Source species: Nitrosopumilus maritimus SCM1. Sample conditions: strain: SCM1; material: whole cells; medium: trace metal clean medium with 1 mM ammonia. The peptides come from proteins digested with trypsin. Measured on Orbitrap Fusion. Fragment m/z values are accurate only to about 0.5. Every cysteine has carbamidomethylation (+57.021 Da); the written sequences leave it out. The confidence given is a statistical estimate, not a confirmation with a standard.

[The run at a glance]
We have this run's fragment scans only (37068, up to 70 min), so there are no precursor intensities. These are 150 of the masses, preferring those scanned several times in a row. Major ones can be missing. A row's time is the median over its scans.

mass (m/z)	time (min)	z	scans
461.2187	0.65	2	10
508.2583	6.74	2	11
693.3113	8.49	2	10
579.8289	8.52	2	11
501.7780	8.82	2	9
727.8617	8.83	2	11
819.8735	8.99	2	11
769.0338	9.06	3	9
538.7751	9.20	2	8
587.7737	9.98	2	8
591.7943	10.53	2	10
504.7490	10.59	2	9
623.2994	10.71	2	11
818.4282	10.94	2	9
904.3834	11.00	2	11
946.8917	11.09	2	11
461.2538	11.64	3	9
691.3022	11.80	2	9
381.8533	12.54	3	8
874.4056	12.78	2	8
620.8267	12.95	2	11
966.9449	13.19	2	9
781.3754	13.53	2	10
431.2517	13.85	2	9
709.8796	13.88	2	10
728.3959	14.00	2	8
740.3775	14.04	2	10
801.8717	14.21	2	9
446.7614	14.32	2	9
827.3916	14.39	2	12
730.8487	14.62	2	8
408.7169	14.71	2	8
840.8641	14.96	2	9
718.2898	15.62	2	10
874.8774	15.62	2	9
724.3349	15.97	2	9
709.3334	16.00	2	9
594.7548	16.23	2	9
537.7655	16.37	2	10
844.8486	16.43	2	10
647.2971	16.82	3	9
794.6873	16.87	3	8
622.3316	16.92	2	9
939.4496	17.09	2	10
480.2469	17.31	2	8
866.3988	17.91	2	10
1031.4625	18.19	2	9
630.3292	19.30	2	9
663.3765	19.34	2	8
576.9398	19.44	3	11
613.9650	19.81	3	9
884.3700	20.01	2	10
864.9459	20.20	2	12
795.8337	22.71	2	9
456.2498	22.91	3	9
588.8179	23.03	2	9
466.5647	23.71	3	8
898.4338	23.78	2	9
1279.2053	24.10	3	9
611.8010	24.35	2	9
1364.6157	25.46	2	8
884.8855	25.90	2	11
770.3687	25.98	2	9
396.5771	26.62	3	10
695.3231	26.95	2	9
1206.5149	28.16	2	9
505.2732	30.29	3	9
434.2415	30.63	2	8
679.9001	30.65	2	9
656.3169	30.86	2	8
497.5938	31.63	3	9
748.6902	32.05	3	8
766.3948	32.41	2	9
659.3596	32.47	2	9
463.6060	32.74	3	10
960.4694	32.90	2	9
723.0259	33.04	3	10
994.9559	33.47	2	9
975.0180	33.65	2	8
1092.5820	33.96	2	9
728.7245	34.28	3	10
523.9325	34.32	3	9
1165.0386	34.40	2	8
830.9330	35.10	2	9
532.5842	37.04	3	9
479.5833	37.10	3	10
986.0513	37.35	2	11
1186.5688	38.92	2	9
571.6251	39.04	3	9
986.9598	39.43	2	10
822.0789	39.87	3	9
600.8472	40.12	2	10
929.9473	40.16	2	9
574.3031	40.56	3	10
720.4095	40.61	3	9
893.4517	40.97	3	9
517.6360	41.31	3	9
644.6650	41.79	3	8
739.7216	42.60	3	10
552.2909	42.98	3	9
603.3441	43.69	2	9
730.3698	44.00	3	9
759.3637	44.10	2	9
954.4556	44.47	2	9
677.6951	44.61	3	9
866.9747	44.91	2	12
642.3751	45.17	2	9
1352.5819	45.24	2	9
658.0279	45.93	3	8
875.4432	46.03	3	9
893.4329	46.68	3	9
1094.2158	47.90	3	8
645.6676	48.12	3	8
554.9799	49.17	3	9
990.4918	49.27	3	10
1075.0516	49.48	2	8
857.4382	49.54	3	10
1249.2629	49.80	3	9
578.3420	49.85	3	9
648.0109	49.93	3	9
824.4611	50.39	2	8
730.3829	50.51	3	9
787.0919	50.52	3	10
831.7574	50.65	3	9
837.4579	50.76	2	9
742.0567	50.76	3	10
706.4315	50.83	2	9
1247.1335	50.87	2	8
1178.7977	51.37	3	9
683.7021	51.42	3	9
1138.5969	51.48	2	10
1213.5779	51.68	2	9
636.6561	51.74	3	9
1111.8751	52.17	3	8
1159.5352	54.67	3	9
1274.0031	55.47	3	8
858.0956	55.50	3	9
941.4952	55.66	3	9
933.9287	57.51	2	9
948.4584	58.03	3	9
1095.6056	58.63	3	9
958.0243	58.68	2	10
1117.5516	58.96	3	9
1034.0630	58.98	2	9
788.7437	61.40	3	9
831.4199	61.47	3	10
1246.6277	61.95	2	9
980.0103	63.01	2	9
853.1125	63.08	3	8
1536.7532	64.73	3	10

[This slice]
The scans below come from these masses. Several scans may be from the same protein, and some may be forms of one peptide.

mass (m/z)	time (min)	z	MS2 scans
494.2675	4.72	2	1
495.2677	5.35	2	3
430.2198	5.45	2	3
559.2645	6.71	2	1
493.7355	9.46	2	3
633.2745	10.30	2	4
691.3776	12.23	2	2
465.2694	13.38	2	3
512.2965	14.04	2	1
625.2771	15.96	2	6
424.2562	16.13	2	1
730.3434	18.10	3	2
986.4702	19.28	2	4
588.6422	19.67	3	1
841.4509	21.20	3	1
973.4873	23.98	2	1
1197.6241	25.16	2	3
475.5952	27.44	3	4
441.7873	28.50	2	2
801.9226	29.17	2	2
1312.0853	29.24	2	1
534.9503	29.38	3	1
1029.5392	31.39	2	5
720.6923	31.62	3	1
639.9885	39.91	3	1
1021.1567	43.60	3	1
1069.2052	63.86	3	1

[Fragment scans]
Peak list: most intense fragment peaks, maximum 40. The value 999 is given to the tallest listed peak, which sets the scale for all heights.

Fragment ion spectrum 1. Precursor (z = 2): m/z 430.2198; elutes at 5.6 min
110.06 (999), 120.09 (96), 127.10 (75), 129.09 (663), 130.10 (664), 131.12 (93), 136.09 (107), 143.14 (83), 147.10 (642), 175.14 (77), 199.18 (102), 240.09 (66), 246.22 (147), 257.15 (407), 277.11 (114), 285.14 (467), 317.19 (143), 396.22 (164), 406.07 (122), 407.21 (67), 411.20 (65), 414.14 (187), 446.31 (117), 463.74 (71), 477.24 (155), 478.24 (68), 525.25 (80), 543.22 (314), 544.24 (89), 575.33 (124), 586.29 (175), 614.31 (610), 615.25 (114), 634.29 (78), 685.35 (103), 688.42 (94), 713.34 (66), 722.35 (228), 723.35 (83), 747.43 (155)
What it could be:
* HFEEAVK (99%)
From: AAA family ATPase, CDC48 subfamily (Nmar_0101, A9A140)
Fragment assignments: 130.10 is y1-NH3 | 129.09 is y1-H2O | 147.10 is y1 | 614.31 is b5 | 285.14 is b2 | 257.15 is a2 | 543.22 is b4 | 722.35 is y6 | 414.14 is b3 | 586.29 is a5 | 396.22 is b3-H2O | 246.22 is y2 | 317.19 is y3 | 575.33 is y5 | 446.31 is y4 | 615.25 is b5 isotope | 685.35 is a6 | 120.09 is imm. F | 544.24 is b4 isotope | 723.35 is y6 isotope | 525.25 is b4-H2O | 713.34 is b6

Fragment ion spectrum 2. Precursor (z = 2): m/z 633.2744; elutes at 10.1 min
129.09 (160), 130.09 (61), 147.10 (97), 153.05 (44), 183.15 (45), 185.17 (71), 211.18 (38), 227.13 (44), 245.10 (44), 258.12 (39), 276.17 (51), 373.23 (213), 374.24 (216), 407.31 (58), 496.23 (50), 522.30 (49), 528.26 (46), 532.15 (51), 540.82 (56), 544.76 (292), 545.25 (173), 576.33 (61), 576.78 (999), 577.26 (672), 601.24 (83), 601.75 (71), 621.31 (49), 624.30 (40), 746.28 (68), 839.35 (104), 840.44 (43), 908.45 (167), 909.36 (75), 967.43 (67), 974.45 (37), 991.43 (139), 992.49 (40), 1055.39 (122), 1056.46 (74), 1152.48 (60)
What it could be:
* IPM[Oxidation]GDDVDMEK (99%)
From: AAA family ATPase, CDC48 subfamily (Nmar_0101, A9A140)
Fragment assignments: 576.78 is y10++ | 908.45 is y8 | 129.09 is y1-H2O | 1055.39 is y9 | 147.10 is y1 | 909.36 is y8 isotope | 1056.46 is y9 isotope | 1152.48 is y10 | 407.31 is y3 | 276.17 is y2 | 621.31 is y5 | 522.30 is y4 | 528.26 is y9++ | 183.15 is a2 | 624.30 is precursor-H2O++ | 258.12 is y2-H2O | 211.18 is b2

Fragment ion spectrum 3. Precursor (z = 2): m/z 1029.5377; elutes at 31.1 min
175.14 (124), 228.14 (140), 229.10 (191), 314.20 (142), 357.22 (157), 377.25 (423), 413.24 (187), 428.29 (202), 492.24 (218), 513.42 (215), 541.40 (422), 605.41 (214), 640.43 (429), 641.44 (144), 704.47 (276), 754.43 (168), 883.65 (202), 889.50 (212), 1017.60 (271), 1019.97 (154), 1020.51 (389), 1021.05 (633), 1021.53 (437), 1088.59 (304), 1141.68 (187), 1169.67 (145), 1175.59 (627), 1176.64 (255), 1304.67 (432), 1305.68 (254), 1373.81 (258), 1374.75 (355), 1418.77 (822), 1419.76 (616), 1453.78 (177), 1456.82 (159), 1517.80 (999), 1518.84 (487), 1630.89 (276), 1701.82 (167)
What it could be:
* KVEAIVNESAQNAVIDAMR (99%)
From: Nitrogen regulatory protein P-II (Nmar_1317, A9A2H4)
Fragment assignments: 1517.80 is y14 | 1418.77 is y13 | 1175.59 is y11 | 1419.76 is y13 isotope | 1518.84 is y14 isotope | 1304.67 is y12 | 640.43 is b6 | 377.25 is y3 | 541.40 is b5 | 1020.51 is precursor-H2O++ | 1088.59 is y10 | 704.47 is y6 | 1630.89 is y15 | 1017.60 is y9 | 1176.64 is y11 isotope | 1305.68 is y12 isotope | 492.24 is y4 | 513.42 is a5 | 605.41 is y5 | 889.50 is y8 | 428.29 is b4 | 883.65 is b8 | 1141.68 is a11 | 1453.78 is b14 | 754.43 is b7 | 1701.82 is y16 | 357.22 is b3 | 1169.67 is b11 | 641.44 is b6 isotope | 228.14 is b2 | 175.14 is y1

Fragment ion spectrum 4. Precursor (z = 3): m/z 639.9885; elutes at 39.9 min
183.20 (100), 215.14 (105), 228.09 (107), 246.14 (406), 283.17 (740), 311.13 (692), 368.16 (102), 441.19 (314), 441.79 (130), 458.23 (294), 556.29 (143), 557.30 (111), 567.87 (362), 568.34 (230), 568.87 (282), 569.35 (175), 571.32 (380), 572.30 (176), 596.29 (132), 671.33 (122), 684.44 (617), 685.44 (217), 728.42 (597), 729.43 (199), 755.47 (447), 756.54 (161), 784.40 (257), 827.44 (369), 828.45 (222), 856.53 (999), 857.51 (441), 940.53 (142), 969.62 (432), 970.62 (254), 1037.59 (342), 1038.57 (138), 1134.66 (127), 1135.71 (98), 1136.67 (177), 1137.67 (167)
What it could be:
* VQGQGAQDPPLVGDFFSR (90%)
From: Nitrogen regulatory protein P-II (Nmar_1317, A9A2H4)
Fragment assignments: 728.42 is y6 | 755.47 is b15++ | 827.44 is y7 | 567.87 is y10++ | 1037.59 is y9 | 441.19 is b9++ | 784.40 is b8 | 828.45 is y7 isotope | 729.43 is y6 isotope | 556.29 is y4 | 940.53 is y8 | 1038.57 is y9 isotope | 596.29 is b12++ | 1134.66 is y10 | 671.33 is y5 | 228.09 is b2 | 1135.71 is y10 isotope

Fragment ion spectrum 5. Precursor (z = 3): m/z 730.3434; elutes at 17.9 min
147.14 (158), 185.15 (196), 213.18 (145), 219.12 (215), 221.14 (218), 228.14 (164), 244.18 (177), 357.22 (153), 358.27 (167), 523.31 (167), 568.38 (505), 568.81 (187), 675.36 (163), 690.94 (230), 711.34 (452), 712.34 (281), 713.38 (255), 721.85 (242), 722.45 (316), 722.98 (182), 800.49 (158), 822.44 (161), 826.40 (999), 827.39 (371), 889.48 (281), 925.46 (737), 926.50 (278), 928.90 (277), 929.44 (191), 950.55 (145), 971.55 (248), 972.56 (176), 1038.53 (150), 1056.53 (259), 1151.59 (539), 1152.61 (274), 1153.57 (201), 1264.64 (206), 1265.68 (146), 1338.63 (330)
What it could be:
* YGLTGGKEESEIVDSTSDSSK (90%)
From: Uncharacterized protein (Nmar_1419, A9A3Q3)
Fragment assignments: 826.40 is y8 | 925.46 is y9 | 1151.59 is b11 | 711.34 is y7 | 827.39 is y8 isotope | 926.50 is y9 isotope | 928.90 is y18++ | 1152.61 is b11 isotope | 221.14 is b2 | 1264.64 is b12 | 523.31 is y5 | 147.14 is y1 | 1038.53 is y10 | 1265.68 is b12 isotope

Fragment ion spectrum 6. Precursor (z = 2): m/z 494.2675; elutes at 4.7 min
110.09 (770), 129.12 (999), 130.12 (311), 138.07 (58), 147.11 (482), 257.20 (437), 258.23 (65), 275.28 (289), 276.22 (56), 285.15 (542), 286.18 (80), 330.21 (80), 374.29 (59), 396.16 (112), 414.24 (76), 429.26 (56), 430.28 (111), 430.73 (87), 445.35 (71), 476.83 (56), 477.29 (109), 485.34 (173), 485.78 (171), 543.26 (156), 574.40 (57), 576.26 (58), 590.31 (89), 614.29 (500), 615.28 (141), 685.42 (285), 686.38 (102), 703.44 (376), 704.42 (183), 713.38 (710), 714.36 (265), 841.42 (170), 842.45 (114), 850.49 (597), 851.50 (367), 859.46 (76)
Against scan 1, the neutral mass is about 128.10 Da heavier. The peaks in common include scan 1's b2, b3, b4, b5, b6 and y1. Moved by the same mass: that scan's y2 to 374.29 (y3 here), y3 to 445.35 (y4 here), y4 to 574.40 (y5 here), y5 to 703.44 (y6 here), y6 to 850.49 (y7 here).
What it could be:
* HFEEAVKK (99%)
From: AAA family ATPase, CDC48 subfamily (Nmar_0101, A9A140)
Fragment assignments: 129.12 is y1-H2O | 713.38 is b6 | 850.49 is y7 | 285.15 is b2 | 614.29 is b5 | 147.11 is y1 | 257.20 is a2 | 703.44 is y6 | 851.50 is y7 isotope | 275.28 is y2 | 685.42 is y6-H2O | 714.36 is b6 isotope | 704.42 is y6 isotope | 485.34 is precursor-H2O++ | 841.42 is b7 | 543.26 is b4 | 615.28 is b5 isotope | 842.45 is b7 isotope | 396.16 is b3-H2O | 414.24 is b3 | 445.35 is y4 | 374.29 is y3 | 574.40 is y5

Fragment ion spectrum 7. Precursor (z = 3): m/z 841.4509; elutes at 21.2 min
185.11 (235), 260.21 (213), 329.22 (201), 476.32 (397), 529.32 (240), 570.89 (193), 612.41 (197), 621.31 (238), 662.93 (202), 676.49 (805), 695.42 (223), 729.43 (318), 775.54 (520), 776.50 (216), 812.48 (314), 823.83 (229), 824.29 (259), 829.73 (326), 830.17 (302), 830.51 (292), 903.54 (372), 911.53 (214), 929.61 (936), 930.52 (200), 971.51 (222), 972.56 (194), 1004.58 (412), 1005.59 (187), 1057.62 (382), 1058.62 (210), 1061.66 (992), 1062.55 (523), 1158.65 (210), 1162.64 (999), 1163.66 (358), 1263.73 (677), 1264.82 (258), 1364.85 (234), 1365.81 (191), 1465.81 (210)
What it could be:
* KSLSNAQTVQTTTTGTQVSLSEIK (99%)
From: Uncharacterized protein (Nmar_1738, A9A2V7)
Fragment assignments: 1162.64 is y11 | 1061.66 is y10 | 929.61 is b9 | 676.49 is y6 | 1263.73 is y12 | 1062.55 is y10 isotope | 775.54 is y7 | 1004.58 is y9 | 476.32 is y4 | 1057.62 is b10 | 903.54 is y8 | 1163.66 is y11 isotope | 729.43 is b7 | 812.48 is b8-H2O | 1264.82 is y12 isotope | 529.32 is b10++ | 621.31 is b12-H2O++ | 1364.85 is y13 | 776.50 is y7 isotope | 911.53 is b9-H2O | 260.21 is y2 | 1158.65 is b11 | 1465.81 is y14 | 1058.62 is b10 isotope | 329.22 is b3 | 930.52 is b9 isotope | 570.89 is b11-H2O++ | 1365.81 is y13 isotope | 1005.59 is y9 isotope

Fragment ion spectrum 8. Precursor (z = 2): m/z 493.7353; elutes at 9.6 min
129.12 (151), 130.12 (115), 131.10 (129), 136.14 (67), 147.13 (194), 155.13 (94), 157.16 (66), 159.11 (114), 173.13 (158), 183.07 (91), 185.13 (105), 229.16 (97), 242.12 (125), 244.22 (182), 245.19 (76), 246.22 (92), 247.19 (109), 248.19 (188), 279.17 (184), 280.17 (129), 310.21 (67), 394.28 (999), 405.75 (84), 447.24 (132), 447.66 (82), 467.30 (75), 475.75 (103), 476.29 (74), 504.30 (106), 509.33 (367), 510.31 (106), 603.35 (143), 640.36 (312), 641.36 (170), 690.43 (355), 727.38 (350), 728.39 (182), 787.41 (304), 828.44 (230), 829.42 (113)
What it could be:
* GTTSMGGFTK (99%)
From: Large ribosomal subunit protein eL37 (rpl37e, A9A2Y8)
Fragment assignments: 509.33 is y5 | 727.38 is y7 | 640.36 is y6 | 828.44 is y8 | 147.13 is y1 | 248.19 is y2 | 728.39 is y7 isotope | 641.36 is y6 isotope | 129.12 is y1-H2O | 131.10 is a2 | 242.12 is b3-H2O | 159.11 is b2 | 829.42 is y8 isotope | 510.31 is y5 isotope

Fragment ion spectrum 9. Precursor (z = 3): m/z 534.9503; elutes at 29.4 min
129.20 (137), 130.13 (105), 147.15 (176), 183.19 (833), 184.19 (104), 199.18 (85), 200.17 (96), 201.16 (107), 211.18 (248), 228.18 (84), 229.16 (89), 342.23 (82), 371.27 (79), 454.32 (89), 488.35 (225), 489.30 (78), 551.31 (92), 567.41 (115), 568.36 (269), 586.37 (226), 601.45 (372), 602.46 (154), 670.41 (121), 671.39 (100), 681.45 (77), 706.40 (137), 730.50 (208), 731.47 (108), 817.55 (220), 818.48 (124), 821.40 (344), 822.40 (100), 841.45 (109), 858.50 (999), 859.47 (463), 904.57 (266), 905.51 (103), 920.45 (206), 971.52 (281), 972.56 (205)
What it could be:
* QVQTELSSELNNLK (99%)
From: Uncharacterized protein (Nmar_1738, A9A2V7)
Fragment assignments: 601.45 is y5 | 568.36 is b5-H2O | 904.57 is y8 | 211.18 is b2-NH3 | 586.37 is b5 | 488.35 is y4 | 817.55 is y7 | 730.50 is y6 | 147.15 is y1 | 602.46 is y5 isotope | 129.20 is y1-H2O | 818.48 is y7 isotope | 731.47 is y6 isotope | 905.51 is y8 isotope | 200.17 is a2 | 228.18 is b2 | 489.30 is y4 isotope | 681.45 is b6-H2O

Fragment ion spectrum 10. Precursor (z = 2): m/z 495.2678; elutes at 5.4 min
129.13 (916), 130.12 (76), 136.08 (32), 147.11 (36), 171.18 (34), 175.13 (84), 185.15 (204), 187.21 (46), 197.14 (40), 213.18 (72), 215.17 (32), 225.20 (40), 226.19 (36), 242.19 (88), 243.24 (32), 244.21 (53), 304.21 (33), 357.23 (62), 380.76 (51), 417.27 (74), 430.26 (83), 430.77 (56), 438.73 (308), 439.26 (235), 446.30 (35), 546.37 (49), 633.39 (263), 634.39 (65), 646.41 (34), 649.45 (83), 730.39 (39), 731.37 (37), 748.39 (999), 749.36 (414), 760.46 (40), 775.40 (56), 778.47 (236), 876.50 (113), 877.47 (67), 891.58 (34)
What it could be:
* LKDSEIER (99%)
From: Uncharacterized protein (Nmar_1738, A9A2V7)
Fragment assignments: 748.39 is y6 | 749.36 is y6 isotope | 438.73 is y7++ | 633.39 is y5 | 876.50 is y7 | 242.19 is b2 | 175.13 is y1 | 417.27 is y3 | 877.47 is y7 isotope | 634.39 is y5 isotope | 357.23 is b3 | 546.37 is y4 | 225.20 is b2-NH3 | 730.39 is y6-H2O | 304.21 is y2

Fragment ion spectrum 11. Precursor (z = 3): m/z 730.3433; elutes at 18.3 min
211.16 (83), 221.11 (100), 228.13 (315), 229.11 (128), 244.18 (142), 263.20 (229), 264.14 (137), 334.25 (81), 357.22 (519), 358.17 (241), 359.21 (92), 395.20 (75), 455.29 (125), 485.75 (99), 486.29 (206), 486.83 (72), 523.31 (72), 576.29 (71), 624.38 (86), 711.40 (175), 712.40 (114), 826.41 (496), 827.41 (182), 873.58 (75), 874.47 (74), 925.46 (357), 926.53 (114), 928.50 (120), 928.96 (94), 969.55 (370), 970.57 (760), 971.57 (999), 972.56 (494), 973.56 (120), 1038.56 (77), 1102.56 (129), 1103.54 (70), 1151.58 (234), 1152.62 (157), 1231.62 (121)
Same precursor as scan 5 and at about the same time. Recurring here: that scan's b2, b11, y5, y7, y8, y9, y10 and y18++.
What it could be:
* YGLTGGKEESEIVDSTSDSSK (90%)
From: Uncharacterized protein (Nmar_1419, A9A3Q3)
Fragment assignments: 826.41 is y8 | 969.55 is b19-H2O++ | 925.46 is y9 | 1151.58 is b11 | 827.41 is y8 isotope | 711.40 is y7 | 1152.62 is b11 isotope | 928.50 is y18++ | 926.53 is y9 isotope | 221.11 is b2 | 624.38 is y6 | 334.25 is b3 | 1038.56 is y10 | 523.31 is y5 | 576.29 is b11++

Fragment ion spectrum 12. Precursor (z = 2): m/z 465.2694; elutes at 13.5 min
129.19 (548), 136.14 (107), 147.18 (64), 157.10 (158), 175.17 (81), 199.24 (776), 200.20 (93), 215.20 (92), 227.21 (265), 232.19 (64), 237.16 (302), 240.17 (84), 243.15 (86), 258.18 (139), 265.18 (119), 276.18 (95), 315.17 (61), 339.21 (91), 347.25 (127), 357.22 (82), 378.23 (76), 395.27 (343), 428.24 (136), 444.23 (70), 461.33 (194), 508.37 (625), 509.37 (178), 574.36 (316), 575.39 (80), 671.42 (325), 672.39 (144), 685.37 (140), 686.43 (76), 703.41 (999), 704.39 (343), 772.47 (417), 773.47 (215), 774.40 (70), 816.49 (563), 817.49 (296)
What it could be:
* ILEINAEK (99%)
From: AAA family ATPase, CDC48 subfamily (Nmar_0101, A9A140)
Fragment assignments: 703.41 is y6 | 199.24 is a2 | 816.49 is y7 | 129.19 is y1-H2O | 704.39 is y6 isotope | 574.36 is y5 | 817.49 is y7 isotope | 227.21 is b2 | 461.33 is y4 | 685.37 is y6-H2O | 258.18 is y2-H2O | 347.25 is y3 | 276.18 is y2 | 339.21 is b3-NH3 | 575.39 is y5 isotope | 444.23 is y4-NH3 | 147.18 is y1

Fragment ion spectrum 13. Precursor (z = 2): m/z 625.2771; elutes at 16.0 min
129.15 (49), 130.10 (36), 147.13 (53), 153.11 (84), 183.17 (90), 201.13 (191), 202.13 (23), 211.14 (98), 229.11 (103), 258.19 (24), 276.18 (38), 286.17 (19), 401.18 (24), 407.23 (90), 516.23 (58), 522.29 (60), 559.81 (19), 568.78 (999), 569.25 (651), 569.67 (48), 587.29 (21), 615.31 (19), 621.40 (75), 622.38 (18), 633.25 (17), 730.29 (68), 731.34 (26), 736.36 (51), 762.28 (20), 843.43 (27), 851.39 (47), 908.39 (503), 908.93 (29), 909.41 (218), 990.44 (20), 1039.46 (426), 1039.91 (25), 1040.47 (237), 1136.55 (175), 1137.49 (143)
Compared with scan 2, the neutral mass is about 15.99 Da lighter. Recurring here: scan 2's b2, y1, y2, y3, y4, y5 and y8. Shifted by that mass, divided by the ion's charge: that scan's y9 to 1039.46, y10 to 1136.55, y10++ to 568.78.
What it could be:
* IPMGDDVDMEK (99%)
From: AAA family ATPase, CDC48 subfamily (Nmar_0101, A9A140)
Fragment assignments: 568.78 is y10++ | 908.39 is y8 | 1039.46 is y9 | 1136.55 is y10 | 1137.49 is y10 isotope | 211.14 is b2 | 407.23 is y3 | 183.17 is a2 | 621.40 is y5 | 522.29 is y4 | 147.13 is y1 | 736.36 is y6 | 129.15 is y1-H2O | 851.39 is y7 | 276.18 is y2 | 843.43 is b8 | 258.19 is y2-H2O | 622.38 is y5 isotope

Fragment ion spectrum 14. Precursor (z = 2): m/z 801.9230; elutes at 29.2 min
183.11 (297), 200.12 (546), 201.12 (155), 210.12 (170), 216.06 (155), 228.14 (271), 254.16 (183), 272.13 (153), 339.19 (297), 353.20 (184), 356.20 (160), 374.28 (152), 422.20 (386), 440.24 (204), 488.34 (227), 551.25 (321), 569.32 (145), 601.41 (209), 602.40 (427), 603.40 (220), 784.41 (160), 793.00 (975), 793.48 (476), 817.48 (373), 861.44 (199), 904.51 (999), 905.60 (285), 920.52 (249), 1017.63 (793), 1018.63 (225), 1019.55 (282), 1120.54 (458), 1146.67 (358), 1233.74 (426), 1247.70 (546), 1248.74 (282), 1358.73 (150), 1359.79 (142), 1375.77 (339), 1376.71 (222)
The same neutral mass as scan 9, in a different charge state and at about the same time. Shared peaks include scan 9's b2, y4, y5, y7 and y8.
What it could be:
* QVQTELSSELNNLK (99%)
From: Uncharacterized protein (Nmar_1738, A9A2V7)
Fragment assignments: 904.51 is y8 | 793.00 is precursor-H2O++ | 1017.63 is y9 | 1247.70 is y11 | 200.12 is a2 | 817.48 is y7 | 1146.67 is y10 | 1375.77 is y12 | 339.19 is b3-NH3 | 905.60 is y8 isotope | 1248.74 is y11 isotope | 228.14 is b2 | 488.34 is y4 | 1018.63 is y9 isotope | 1376.71 is y12 isotope | 601.41 is y5 | 440.24 is b4-NH3 | 210.12 is b2-H2O | 356.20 is b3 | 374.28 is y3 | 1358.73 is y12-NH3 | 569.32 is b5-NH3 | 1359.79 is y12-NH3 isotope

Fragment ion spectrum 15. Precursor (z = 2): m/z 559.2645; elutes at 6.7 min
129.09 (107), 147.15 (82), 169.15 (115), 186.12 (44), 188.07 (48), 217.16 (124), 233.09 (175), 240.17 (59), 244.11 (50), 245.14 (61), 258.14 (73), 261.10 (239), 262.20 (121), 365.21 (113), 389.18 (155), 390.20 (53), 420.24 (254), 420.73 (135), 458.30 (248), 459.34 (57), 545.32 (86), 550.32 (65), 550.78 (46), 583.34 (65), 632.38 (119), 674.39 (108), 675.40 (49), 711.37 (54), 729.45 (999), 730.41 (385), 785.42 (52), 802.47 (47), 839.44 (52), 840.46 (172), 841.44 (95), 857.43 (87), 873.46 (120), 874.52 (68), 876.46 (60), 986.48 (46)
What it could be:
* MEQPSSPVDK (99%)
From: Uncharacterized protein (Nmar_1419, A9A3Q3)
Fragment assignments: 729.45 is y7 | 730.41 is y7 isotope | 420.24 is y8-H2O++ | 458.30 is y4 | 261.10 is b2 | 233.09 is a2 | 840.46 is y8-NH3 | 389.18 is b3 | 262.20 is y2 | 632.38 is y6 | 365.21 is y7++ | 129.09 is y1-H2O | 841.44 is y8-NH3 isotope | 857.43 is y8 | 545.32 is y5 | 147.15 is y1 | 550.32 is precursor-H2O++ | 245.14 is y2-NH3 | 459.34 is y4 isotope | 711.37 is y7-H2O | 390.20 is b3 isotope | 986.48 is y9

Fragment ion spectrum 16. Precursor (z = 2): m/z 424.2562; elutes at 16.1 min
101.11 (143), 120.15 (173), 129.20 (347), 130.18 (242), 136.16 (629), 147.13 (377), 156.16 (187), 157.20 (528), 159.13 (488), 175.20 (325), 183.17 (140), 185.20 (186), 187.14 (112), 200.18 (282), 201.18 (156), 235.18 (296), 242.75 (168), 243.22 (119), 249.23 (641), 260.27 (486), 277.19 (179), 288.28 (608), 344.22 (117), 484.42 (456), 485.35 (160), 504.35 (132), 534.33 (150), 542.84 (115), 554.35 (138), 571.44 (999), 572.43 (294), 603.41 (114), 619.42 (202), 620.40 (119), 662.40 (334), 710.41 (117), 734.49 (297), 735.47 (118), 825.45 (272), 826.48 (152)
What it could be:
* LYSPIVR (98%)
From: Uncharacterized protein (Nmar_1419, A9A3Q3)
Fragment assignments: 571.44 is y5 | 249.23 is a2 | 136.16 is imm. Y | 157.20 is y1-H2O | 484.42 is y4 | 175.20 is y1 | 734.49 is y6 | 572.43 is y5 isotope | 277.19 is b2 | 242.75 is y4++ | 485.35 is y4 isotope | 554.35 is y5-NH3 | 735.47 is y6 isotope

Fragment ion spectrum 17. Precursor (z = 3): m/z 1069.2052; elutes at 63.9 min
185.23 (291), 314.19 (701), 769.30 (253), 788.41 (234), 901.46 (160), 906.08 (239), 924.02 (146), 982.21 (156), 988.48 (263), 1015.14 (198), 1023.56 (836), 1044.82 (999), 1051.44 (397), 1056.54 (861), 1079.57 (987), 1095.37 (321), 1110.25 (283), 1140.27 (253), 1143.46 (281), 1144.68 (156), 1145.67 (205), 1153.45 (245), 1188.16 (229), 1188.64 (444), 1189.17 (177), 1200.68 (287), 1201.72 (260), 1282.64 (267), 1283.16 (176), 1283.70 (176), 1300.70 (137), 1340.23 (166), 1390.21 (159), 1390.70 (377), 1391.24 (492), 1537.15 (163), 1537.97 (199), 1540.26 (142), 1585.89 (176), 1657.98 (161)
What it could be:
* IAEITDGMSGADTSSIANTAVSLVIHEFLDK (90%)
From: AAA family ATPase, CDC48 subfamily (Nmar_0101, A9A140)
Fragment assignments: 314.19 is b3 | 185.23 is b2 | 1200.68 is y10 | 1143.46 is b12-H2O | 1282.64 is y25++ or y11-NH3 | 1201.72 is y10 isotope | 1153.45 is b24++ | 788.41 is y6 | 1188.16 is y23++ | 1537.97 is y30-H2O++ | 1585.89 is y14 | 901.46 is y7 | 1390.21 is y27++

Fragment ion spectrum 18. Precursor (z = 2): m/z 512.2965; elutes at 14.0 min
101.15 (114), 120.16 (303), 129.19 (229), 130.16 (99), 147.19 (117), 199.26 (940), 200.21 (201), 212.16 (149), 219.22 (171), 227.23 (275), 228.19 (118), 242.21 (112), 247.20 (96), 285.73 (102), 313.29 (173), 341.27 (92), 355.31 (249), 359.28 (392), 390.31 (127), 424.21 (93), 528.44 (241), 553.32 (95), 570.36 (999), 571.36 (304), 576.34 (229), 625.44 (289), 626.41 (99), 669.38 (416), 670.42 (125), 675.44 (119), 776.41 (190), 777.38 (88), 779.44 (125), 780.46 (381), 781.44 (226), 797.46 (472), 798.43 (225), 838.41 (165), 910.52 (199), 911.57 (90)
What it could be:
* IIQVPNPDK (99%)
From: AAA family ATPase, CDC48 subfamily (Nmar_0101, A9A140)
Fragment assignments: 570.36 is y5 | 199.26 is a2 | 797.46 is y7 | 669.38 is y6 | 359.28 is y3 | 780.46 is y7-NH3 | 571.36 is y5 isotope | 227.23 is b2 | 355.31 is b3 | 129.19 is y1-H2O | 781.44 is y7-NH3 isotope | 798.43 is y7 isotope | 910.52 is y8 | 779.44 is y7-H2O | 670.42 is y6 isotope | 147.19 is y1 | 285.73 is y5++ | 553.32 is y5-NH3 | 341.27 is y3-H2O | 911.57 is y8 isotope

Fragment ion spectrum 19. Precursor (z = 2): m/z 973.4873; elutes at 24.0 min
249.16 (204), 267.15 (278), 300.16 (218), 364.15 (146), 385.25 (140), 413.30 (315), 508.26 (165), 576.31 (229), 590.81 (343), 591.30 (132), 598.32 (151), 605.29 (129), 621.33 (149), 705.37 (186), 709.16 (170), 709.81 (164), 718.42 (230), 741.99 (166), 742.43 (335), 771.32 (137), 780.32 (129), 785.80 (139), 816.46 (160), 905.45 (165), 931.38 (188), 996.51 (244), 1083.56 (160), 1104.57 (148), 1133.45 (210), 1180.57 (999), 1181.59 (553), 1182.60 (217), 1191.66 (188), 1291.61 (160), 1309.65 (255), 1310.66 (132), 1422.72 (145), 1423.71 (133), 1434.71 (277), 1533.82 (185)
What it could be:
* VEAIVNESAQNAVIDAM[Oxidation]R (90%)
From: Nitrogen regulatory protein P-II (Nmar_1317, A9A2H4)
Fragment assignments: 413.30 is b4 | 1434.71 is y13 | 300.16 is b3 | 1191.66 is y11 | 1533.82 is y14 | 905.45 is y8 | 508.26 is y4 | 598.32 is a6 | 621.33 is y5 | 1104.57 is y10 | 385.25 is a4

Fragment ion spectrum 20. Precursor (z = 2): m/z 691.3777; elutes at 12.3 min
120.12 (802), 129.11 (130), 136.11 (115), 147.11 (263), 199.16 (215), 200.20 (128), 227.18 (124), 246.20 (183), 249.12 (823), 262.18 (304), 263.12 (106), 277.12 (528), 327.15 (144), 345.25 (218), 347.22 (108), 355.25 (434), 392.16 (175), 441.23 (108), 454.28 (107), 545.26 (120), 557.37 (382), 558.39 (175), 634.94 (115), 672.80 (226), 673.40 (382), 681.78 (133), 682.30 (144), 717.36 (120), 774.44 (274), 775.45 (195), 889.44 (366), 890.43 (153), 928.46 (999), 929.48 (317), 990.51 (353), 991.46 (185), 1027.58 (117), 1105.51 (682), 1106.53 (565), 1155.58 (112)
Compared with scan 18, this peptide measures about 358.16 Da heavier. Recurring here: that scan's b2 and b3. Moved by the same mass: that scan's y3 to 717.36 (y6 here), y5 to 928.46 (y8 here), y6 to 1027.58 (y9 here), y7 to 1155.58 (y10 here).
What it could be:
* IIQVPNPDKDSR (99%)
From: AAA family ATPase, CDC48 subfamily (Nmar_0101, A9A140)
Fragment assignments: 928.46 is y8 | 355.25 is b3 | 929.48 is y8 isotope | 262.18 is y2 | 199.16 is a2 | 682.30 is precursor-H2O++ | 327.15 is a3 | 227.18 is b2 | 717.36 is y6 | 1027.58 is y9 | 634.94 is y11++ | 1155.58 is y10 | 454.28 is b4

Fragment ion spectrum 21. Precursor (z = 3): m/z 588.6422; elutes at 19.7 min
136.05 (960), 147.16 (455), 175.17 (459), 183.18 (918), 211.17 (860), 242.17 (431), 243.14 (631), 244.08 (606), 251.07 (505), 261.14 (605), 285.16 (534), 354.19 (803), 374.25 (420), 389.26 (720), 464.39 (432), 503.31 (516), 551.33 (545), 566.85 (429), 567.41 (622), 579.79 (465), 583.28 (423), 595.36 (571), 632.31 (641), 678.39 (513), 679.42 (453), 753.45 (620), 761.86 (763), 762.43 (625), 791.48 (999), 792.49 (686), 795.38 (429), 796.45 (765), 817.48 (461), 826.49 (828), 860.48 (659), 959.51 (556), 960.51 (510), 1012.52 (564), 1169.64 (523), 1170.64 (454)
What it could be:
* LKDTHPLVDYAHLQN (90%)
From: Uncharacterized protein (Nmar_1419, A9A3Q3)
Fragment assignments: 136.05 is imm. Y | 761.86 is y13++ | 860.48 is y7 | 243.14 is y2-H2O | 261.14 is y2 | 595.36 is b5 | 959.51 is y8 | 551.33 is y14+++ | 1169.64 is y10 | 1170.64 is y10 isotope | 242.17 is b2 | 374.25 is y3

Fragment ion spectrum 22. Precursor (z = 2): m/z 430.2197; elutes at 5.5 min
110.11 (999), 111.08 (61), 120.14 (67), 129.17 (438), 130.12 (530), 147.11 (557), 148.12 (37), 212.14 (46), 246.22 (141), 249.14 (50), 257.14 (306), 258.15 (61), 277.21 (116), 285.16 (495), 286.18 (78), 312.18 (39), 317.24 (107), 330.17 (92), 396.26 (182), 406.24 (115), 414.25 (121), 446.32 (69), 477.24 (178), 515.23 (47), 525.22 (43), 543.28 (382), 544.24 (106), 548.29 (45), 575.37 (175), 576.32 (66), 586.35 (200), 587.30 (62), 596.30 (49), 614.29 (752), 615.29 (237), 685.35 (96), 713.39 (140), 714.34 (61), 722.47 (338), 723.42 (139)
The same precursor as scan 1 and at about the same time. The peaks in common include that scan's b5, b6, y1, y2, y3, y4, y5 and y6.
What it could be:
* HFEEAVK (99%)
From: AAA family ATPase, CDC48 subfamily (Nmar_0101, A9A140)
Fragment assignments: 614.29 is b5 | 147.11 is y1 | 130.12 is y1-NH3 | 285.16 is b2 | 129.17 is y1-H2O | 543.28 is b4 | 722.47 is y6 | 257.14 is a2 | 615.29 is b5 isotope | 586.35 is a5 | 396.26 is b3-H2O | 575.37 is y5 | 246.22 is y2 | 713.39 is b6 | 723.42 is y6 isotope | 414.25 is b3 | 317.24 is y3 | 544.24 is b4 isotope | 685.35 is a6 | 446.32 is y4 | 120.14 is imm. F | 576.32 is y5 isotope | 714.34 is b6 isotope | 596.30 is b5-H2O | 515.23 is a4 | 525.22 is b4-H2O

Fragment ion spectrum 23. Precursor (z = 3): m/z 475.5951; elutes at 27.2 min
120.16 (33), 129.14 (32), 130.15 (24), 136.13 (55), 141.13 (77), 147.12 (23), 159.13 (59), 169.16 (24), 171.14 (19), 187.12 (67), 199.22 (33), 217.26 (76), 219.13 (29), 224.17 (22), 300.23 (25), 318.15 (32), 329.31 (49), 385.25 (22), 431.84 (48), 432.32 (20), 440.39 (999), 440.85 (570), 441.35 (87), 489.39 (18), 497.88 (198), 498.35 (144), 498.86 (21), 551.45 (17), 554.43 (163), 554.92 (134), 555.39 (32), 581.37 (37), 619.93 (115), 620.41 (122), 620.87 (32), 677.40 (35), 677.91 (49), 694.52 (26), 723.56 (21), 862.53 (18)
What it could be:
* ADMIDPALLRPGR (99%)
From: AAA family ATPase, CDC48 subfamily (Nmar_0101, A9A140)
Fragment assignments: 440.39 is y8++ | 497.88 is y9++ | 554.43 is y10++ | 619.93 is y11++ | 187.12 is b2 | 159.13 is a2 | 329.31 is y3 | 581.37 is y5-NH3 | 677.40 is y12++ | 318.15 is b3 | 694.52 is y6-NH3 | 169.16 is b2-H2O

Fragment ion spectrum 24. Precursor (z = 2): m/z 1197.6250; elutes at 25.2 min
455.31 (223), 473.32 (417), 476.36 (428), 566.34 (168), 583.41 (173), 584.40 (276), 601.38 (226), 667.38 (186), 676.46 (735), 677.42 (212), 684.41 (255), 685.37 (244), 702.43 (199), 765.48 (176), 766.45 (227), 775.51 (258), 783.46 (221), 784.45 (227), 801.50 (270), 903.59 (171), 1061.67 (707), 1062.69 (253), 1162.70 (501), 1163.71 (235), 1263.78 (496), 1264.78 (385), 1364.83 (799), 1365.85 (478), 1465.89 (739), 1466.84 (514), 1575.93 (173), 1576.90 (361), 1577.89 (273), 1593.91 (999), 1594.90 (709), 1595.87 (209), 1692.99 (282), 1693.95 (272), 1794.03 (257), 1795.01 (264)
Relative to scan 7, this peptide measures about 128.10 Da lighter. Recurring here: that scan's y6, y7, y8, y10, y11, y12, y13 and y14. Shifted by that mass: that scan's b7 to 601.38 (b6 here), b9 to 801.50 (b8 here).
What it could be:
* SLSNAQTVQTTTTGTQVSLSEIK (99%)
From: Uncharacterized protein (Nmar_1738, A9A2V7)
Fragment assignments: 1593.91 is y15 | 1364.83 is y13 | 1465.89 is y14 | 676.46 is y6 | 1594.90 is y15 isotope | 1061.67 is y10 | 1466.84 is y14 isotope | 1162.70 is y11 | 1263.78 is y12 | 1365.85 is y13 isotope | 476.36 is y4 | 473.32 is b5 | 1264.78 is y12 isotope | 1576.90 is y15-NH3 | 1692.99 is y16 | 584.40 is b6-NH3 | 1577.89 is y15-NH3 isotope | 1693.95 is y16 isotope | 801.50 is b8 | 1795.01 is y17 isotope | 775.51 is y7 | 1794.03 is y17 | 684.41 is b7-H2O | 1062.69 is y10 isotope | 1163.71 is y11 isotope | 784.45 is b8-NH3 | 601.38 is b6 | 455.31 is b5-H2O | 783.46 is b8-H2O | 677.42 is y6 isotope | 702.43 is b7 | 1575.93 is y15-H2O | 583.41 is b6-H2O | 903.59 is y8

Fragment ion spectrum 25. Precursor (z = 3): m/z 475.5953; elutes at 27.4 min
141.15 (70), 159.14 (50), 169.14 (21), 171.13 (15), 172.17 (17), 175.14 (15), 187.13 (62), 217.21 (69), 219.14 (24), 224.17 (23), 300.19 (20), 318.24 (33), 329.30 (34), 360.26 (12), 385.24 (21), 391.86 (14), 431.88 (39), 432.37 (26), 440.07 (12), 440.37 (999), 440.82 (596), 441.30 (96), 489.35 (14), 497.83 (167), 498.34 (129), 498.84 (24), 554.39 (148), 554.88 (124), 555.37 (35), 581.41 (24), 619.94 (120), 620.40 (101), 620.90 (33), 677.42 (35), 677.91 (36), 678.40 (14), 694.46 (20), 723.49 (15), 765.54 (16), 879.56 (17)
The same precursor as scan 23 and at about the same time. Shared peaks include scan 23's b2, b3, y3, y8++, y9++, y10++, y11++ and y12++.
What it could be:
* ADMIDPALLRPGR (99%)
From: AAA family ATPase, CDC48 subfamily (Nmar_0101, A9A140)
Fragment assignments: 440.37 is y8++ | 497.83 is y9++ | 554.39 is y10++ | 619.94 is y11++ | 187.13 is b2 | 159.14 is a2 | 677.42 is y12++ | 329.30 is y3 | 318.24 is b3 | 581.41 is y5-NH3 | 169.14 is b2-H2O

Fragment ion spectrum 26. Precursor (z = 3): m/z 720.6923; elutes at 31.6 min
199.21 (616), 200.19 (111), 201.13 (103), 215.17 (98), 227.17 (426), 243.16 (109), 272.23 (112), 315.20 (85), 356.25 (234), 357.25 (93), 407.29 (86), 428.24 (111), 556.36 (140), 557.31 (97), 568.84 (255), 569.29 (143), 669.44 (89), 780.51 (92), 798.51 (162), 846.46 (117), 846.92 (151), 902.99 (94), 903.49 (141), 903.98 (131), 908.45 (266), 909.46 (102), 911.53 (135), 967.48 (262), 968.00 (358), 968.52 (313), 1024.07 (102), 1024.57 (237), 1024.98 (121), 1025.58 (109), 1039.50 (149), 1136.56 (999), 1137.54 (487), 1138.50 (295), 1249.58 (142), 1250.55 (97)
Relative to scan 13, this peptide measures about 910.52 Da heavier. Shared peaks include that scan's y3, y8, y9, y10 and y10++.
What it could be:
* ILEINAEKIPMGDDVDMEK (99%)
From: AAA family ATPase, CDC48 subfamily (Nmar_0101, A9A140)
Fragment assignments: 1136.56 is y10 | 199.21 is a2 | 1137.54 is y10 isotope | 227.17 is b2 | 908.45 is y8 | 967.48 is y17++ | 568.84 is y10++ | 356.25 is b3 | 1039.50 is y9 | 1249.58 is y11 | 911.53 is b8 | 846.46 is y15++ | 909.46 is y8 isotope | 1024.07 is y18++ | 1250.55 is y11 isotope | 902.99 is y16++ | 780.51 is y14-H2O++ | 407.29 is y3

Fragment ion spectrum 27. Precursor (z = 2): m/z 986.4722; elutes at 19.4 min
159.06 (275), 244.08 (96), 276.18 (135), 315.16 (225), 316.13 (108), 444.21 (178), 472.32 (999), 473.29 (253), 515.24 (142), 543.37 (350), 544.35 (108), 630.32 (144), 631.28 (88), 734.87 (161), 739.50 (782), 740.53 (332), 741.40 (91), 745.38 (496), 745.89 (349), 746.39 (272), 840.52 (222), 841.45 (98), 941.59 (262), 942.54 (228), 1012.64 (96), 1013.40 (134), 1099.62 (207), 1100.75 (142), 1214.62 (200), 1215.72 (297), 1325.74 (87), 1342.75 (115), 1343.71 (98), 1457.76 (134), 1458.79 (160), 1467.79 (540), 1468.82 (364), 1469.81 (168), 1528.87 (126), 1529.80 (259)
What it could be:
* AGWEADQDSATTPVAPVEK (99%)
From: DUF7482 domain-containing protein (Nmar_0730, A9A4D7)
Fragment assignments: 472.32 is y4 | 739.50 is y7 | 543.37 is y5 | 740.53 is y7 isotope | 159.06 is imm. W | 941.59 is y9 | 473.29 is y4 isotope | 315.16 is b3 | 840.52 is y8 | 1099.62 is y11 | 1214.62 is y12 | 444.21 is b4 | 630.32 is b6 | 515.24 is b5 | 1100.75 is y11 isotope | 276.18 is y2 | 1457.76 is y14 | 1013.40 is b10-H2O | 1528.87 is y15 | 1342.75 is y13 | 544.35 is y5 isotope | 841.45 is y8 isotope | 1343.71 is y13 isotope | 1012.64 is y10 | 1325.74 is y13-NH3

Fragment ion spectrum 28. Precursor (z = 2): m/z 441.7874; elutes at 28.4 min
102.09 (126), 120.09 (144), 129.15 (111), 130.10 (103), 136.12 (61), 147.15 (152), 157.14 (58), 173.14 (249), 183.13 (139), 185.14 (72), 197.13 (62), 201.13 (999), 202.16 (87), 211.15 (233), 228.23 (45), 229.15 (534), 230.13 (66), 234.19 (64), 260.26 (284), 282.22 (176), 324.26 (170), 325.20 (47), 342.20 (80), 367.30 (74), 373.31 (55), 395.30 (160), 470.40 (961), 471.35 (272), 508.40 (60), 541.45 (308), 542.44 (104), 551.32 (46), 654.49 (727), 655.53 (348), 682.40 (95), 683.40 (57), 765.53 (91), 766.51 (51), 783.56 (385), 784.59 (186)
What it could be:
* VELAPLLK (99%)
From: DUF7482 domain-containing protein (Nmar_0730, A9A4D7)
Fragment assignments: 201.13 is a2 | 470.40 is y4 | 654.49 is y6 | 229.15 is b2 | 783.56 is y7 | 655.53 is y6 isotope | 541.45 is y5 | 260.26 is y2 | 471.35 is y4 isotope | 211.15 is b2-H2O | 784.59 is y7 isotope | 324.26 is b3-H2O | 395.30 is b4-H2O | 147.15 is y1 | 129.15 is y1-H2O | 542.44 is y5 isotope | 765.53 is y7-H2O | 342.20 is b3 | 373.31 is y3

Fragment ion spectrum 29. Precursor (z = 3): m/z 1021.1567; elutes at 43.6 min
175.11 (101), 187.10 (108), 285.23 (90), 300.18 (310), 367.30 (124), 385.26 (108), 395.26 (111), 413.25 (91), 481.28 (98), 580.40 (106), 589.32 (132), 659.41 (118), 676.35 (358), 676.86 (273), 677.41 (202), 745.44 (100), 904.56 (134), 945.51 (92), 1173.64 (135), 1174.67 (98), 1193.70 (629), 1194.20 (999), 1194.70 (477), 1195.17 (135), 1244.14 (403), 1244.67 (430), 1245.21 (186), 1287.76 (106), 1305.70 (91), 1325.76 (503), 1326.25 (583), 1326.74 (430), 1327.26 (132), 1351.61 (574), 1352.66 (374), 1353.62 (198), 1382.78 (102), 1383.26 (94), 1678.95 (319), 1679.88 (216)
What it could be:
* NGLTSTGPLGFQPGIAAGAPGDENYSPMWR (90%)
From: DUF7482 domain-containing protein (Nmar_0730, A9A4D7)
Fragment assignments: 1193.70 is b25++ | 1351.61 is y11 | 1244.67 is y24++ | 1352.66 is y11 isotope | 676.35 is y5 | 1173.64 is b12 | 904.56 is b20++ | 589.32 is y4 | 659.41 is y5-NH3 | 175.11 is y1 | 1174.67 is b12 isotope | 285.23 is b3

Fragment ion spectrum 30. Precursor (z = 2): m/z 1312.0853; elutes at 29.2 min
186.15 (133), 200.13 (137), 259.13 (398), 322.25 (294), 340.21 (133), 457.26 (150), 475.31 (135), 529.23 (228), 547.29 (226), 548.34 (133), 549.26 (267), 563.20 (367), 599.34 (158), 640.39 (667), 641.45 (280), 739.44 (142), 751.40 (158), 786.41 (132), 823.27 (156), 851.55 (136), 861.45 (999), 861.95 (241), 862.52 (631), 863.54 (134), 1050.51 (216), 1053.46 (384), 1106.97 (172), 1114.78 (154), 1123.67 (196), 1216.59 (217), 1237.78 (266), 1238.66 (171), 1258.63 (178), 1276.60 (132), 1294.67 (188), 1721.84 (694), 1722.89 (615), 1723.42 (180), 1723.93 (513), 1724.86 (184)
What it could be: no reliable match

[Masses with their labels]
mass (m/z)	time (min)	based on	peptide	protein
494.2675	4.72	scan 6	HFEEAVKK	AAA family ATPase, CDC48 subfamily (A9A140)
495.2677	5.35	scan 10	LKDSEIER	Uncharacterized protein (A9A2V7)
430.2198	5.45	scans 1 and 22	HFEEAVK	AAA family ATPase, CDC48 subfamily (A9A140)
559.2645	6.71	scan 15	MEQPSSPVDK	Uncharacterized protein (A9A3Q3)
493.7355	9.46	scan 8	GTTSMGGFTK	rpl37e
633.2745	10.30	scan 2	IPM[Oxidation]GDDVDMEK	AAA family ATPase, CDC48 subfamily (A9A140)
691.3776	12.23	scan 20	IIQVPNPDKDSR	AAA family ATPase, CDC48 subfamily (A9A140)
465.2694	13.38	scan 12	ILEINAEK	AAA family ATPase, CDC48 subfamily (A9A140)
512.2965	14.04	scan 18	IIQVPNPDK	AAA family ATPase, CDC48 subfamily (A9A140)
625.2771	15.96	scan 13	IPMGDDVDMEK	AAA family ATPase, CDC48 subfamily (A9A140)
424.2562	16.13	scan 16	LYSPIVR	Uncharacterized protein (A9A3Q3)
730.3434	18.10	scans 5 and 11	YGLTGGKEESEIVDSTSDSSK	Uncharacterized protein (A9A3Q3)
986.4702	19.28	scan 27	AGWEADQDSATTPVAPVEK	DUF7482 domain-containing protein (A9A4D7)
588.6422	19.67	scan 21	LKDTHPLVDYAHLQN	Uncharacterized protein (A9A3Q3)
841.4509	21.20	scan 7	KSLSNAQTVQTTTTGTQVSLSEIK	Uncharacterized protein (A9A2V7)
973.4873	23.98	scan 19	VEAIVNESAQNAVIDAM[Oxidation]R	Nitrogen regulatory protein P-II (A9A2H4)
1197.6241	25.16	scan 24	SLSNAQTVQTTTTGTQVSLSEIK	Uncharacterized protein (A9A2V7)
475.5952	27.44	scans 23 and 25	ADMIDPALLRPGR	AAA family ATPase, CDC48 subfamily (A9A140)
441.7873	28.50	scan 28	VELAPLLK	DUF7482 domain-containing protein (A9A4D7)
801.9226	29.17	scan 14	QVQTELSSELNNLK	Uncharacterized protein (A9A2V7)
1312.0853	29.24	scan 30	unknown	-
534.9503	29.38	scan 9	QVQTELSSELNNLK	Uncharacterized protein (A9A2V7)
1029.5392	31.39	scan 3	KVEAIVNESAQNAVIDAMR	Nitrogen regulatory protein P-II (A9A2H4)
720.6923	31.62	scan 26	ILEINAEKIPMGDDVDMEK	AAA family ATPase, CDC48 subfamily (A9A140)
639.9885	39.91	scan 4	VQGQGAQDPPLVGDFFSR	Nitrogen regulatory protein P-II (A9A2H4)
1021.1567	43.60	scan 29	NGLTSTGPLGFQPGIAAGAPGDENYSPMWR	DUF7482 domain-containing protein (A9A4D7)
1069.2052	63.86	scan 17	IAEITDGMSGADTSSIANTAVSLVIHEFLDK	AAA family ATPase, CDC48 subfamily (A9A140)

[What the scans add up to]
- Scans 1, 2, 6, 12, 13, 17, 18, 20, 22, 23, 25 and 26: 9 peptides of AAA family ATPase, CDC48 subfamily (Nmar_0101, A9A140). These scans cover residues 597-609, 613-624, 627-676 and 696-703 of its 722 residues.
- Scans 3, 4 and 19: 3 peptides of Nitrogen regulatory protein P-II (Nmar_1317, A9A2H4). These scans cover residues 3-21 and 33-50 of its 104 residues.
- Scans 5, 11, 15, 16 and 21: 4 peptides of Uncharacterized protein (Nmar_1419, A9A3Q3). These scans cover residues 1-10, 75-102 and 213-227 of its 227 residues.
- Scans 7, 9, 10, 14 and 24: 4 peptides of Uncharacterized protein (Nmar_1738, A9A2V7). These scans cover residues 72-109 and 114-121 of its 153 residues.
- Scans 27, 28 and 29: 3 peptides of DUF7482 domain-containing protein (Nmar_0730, A9A4D7). These scans cover residues 62-80, 162-169 and 350-379 of its 432 residues.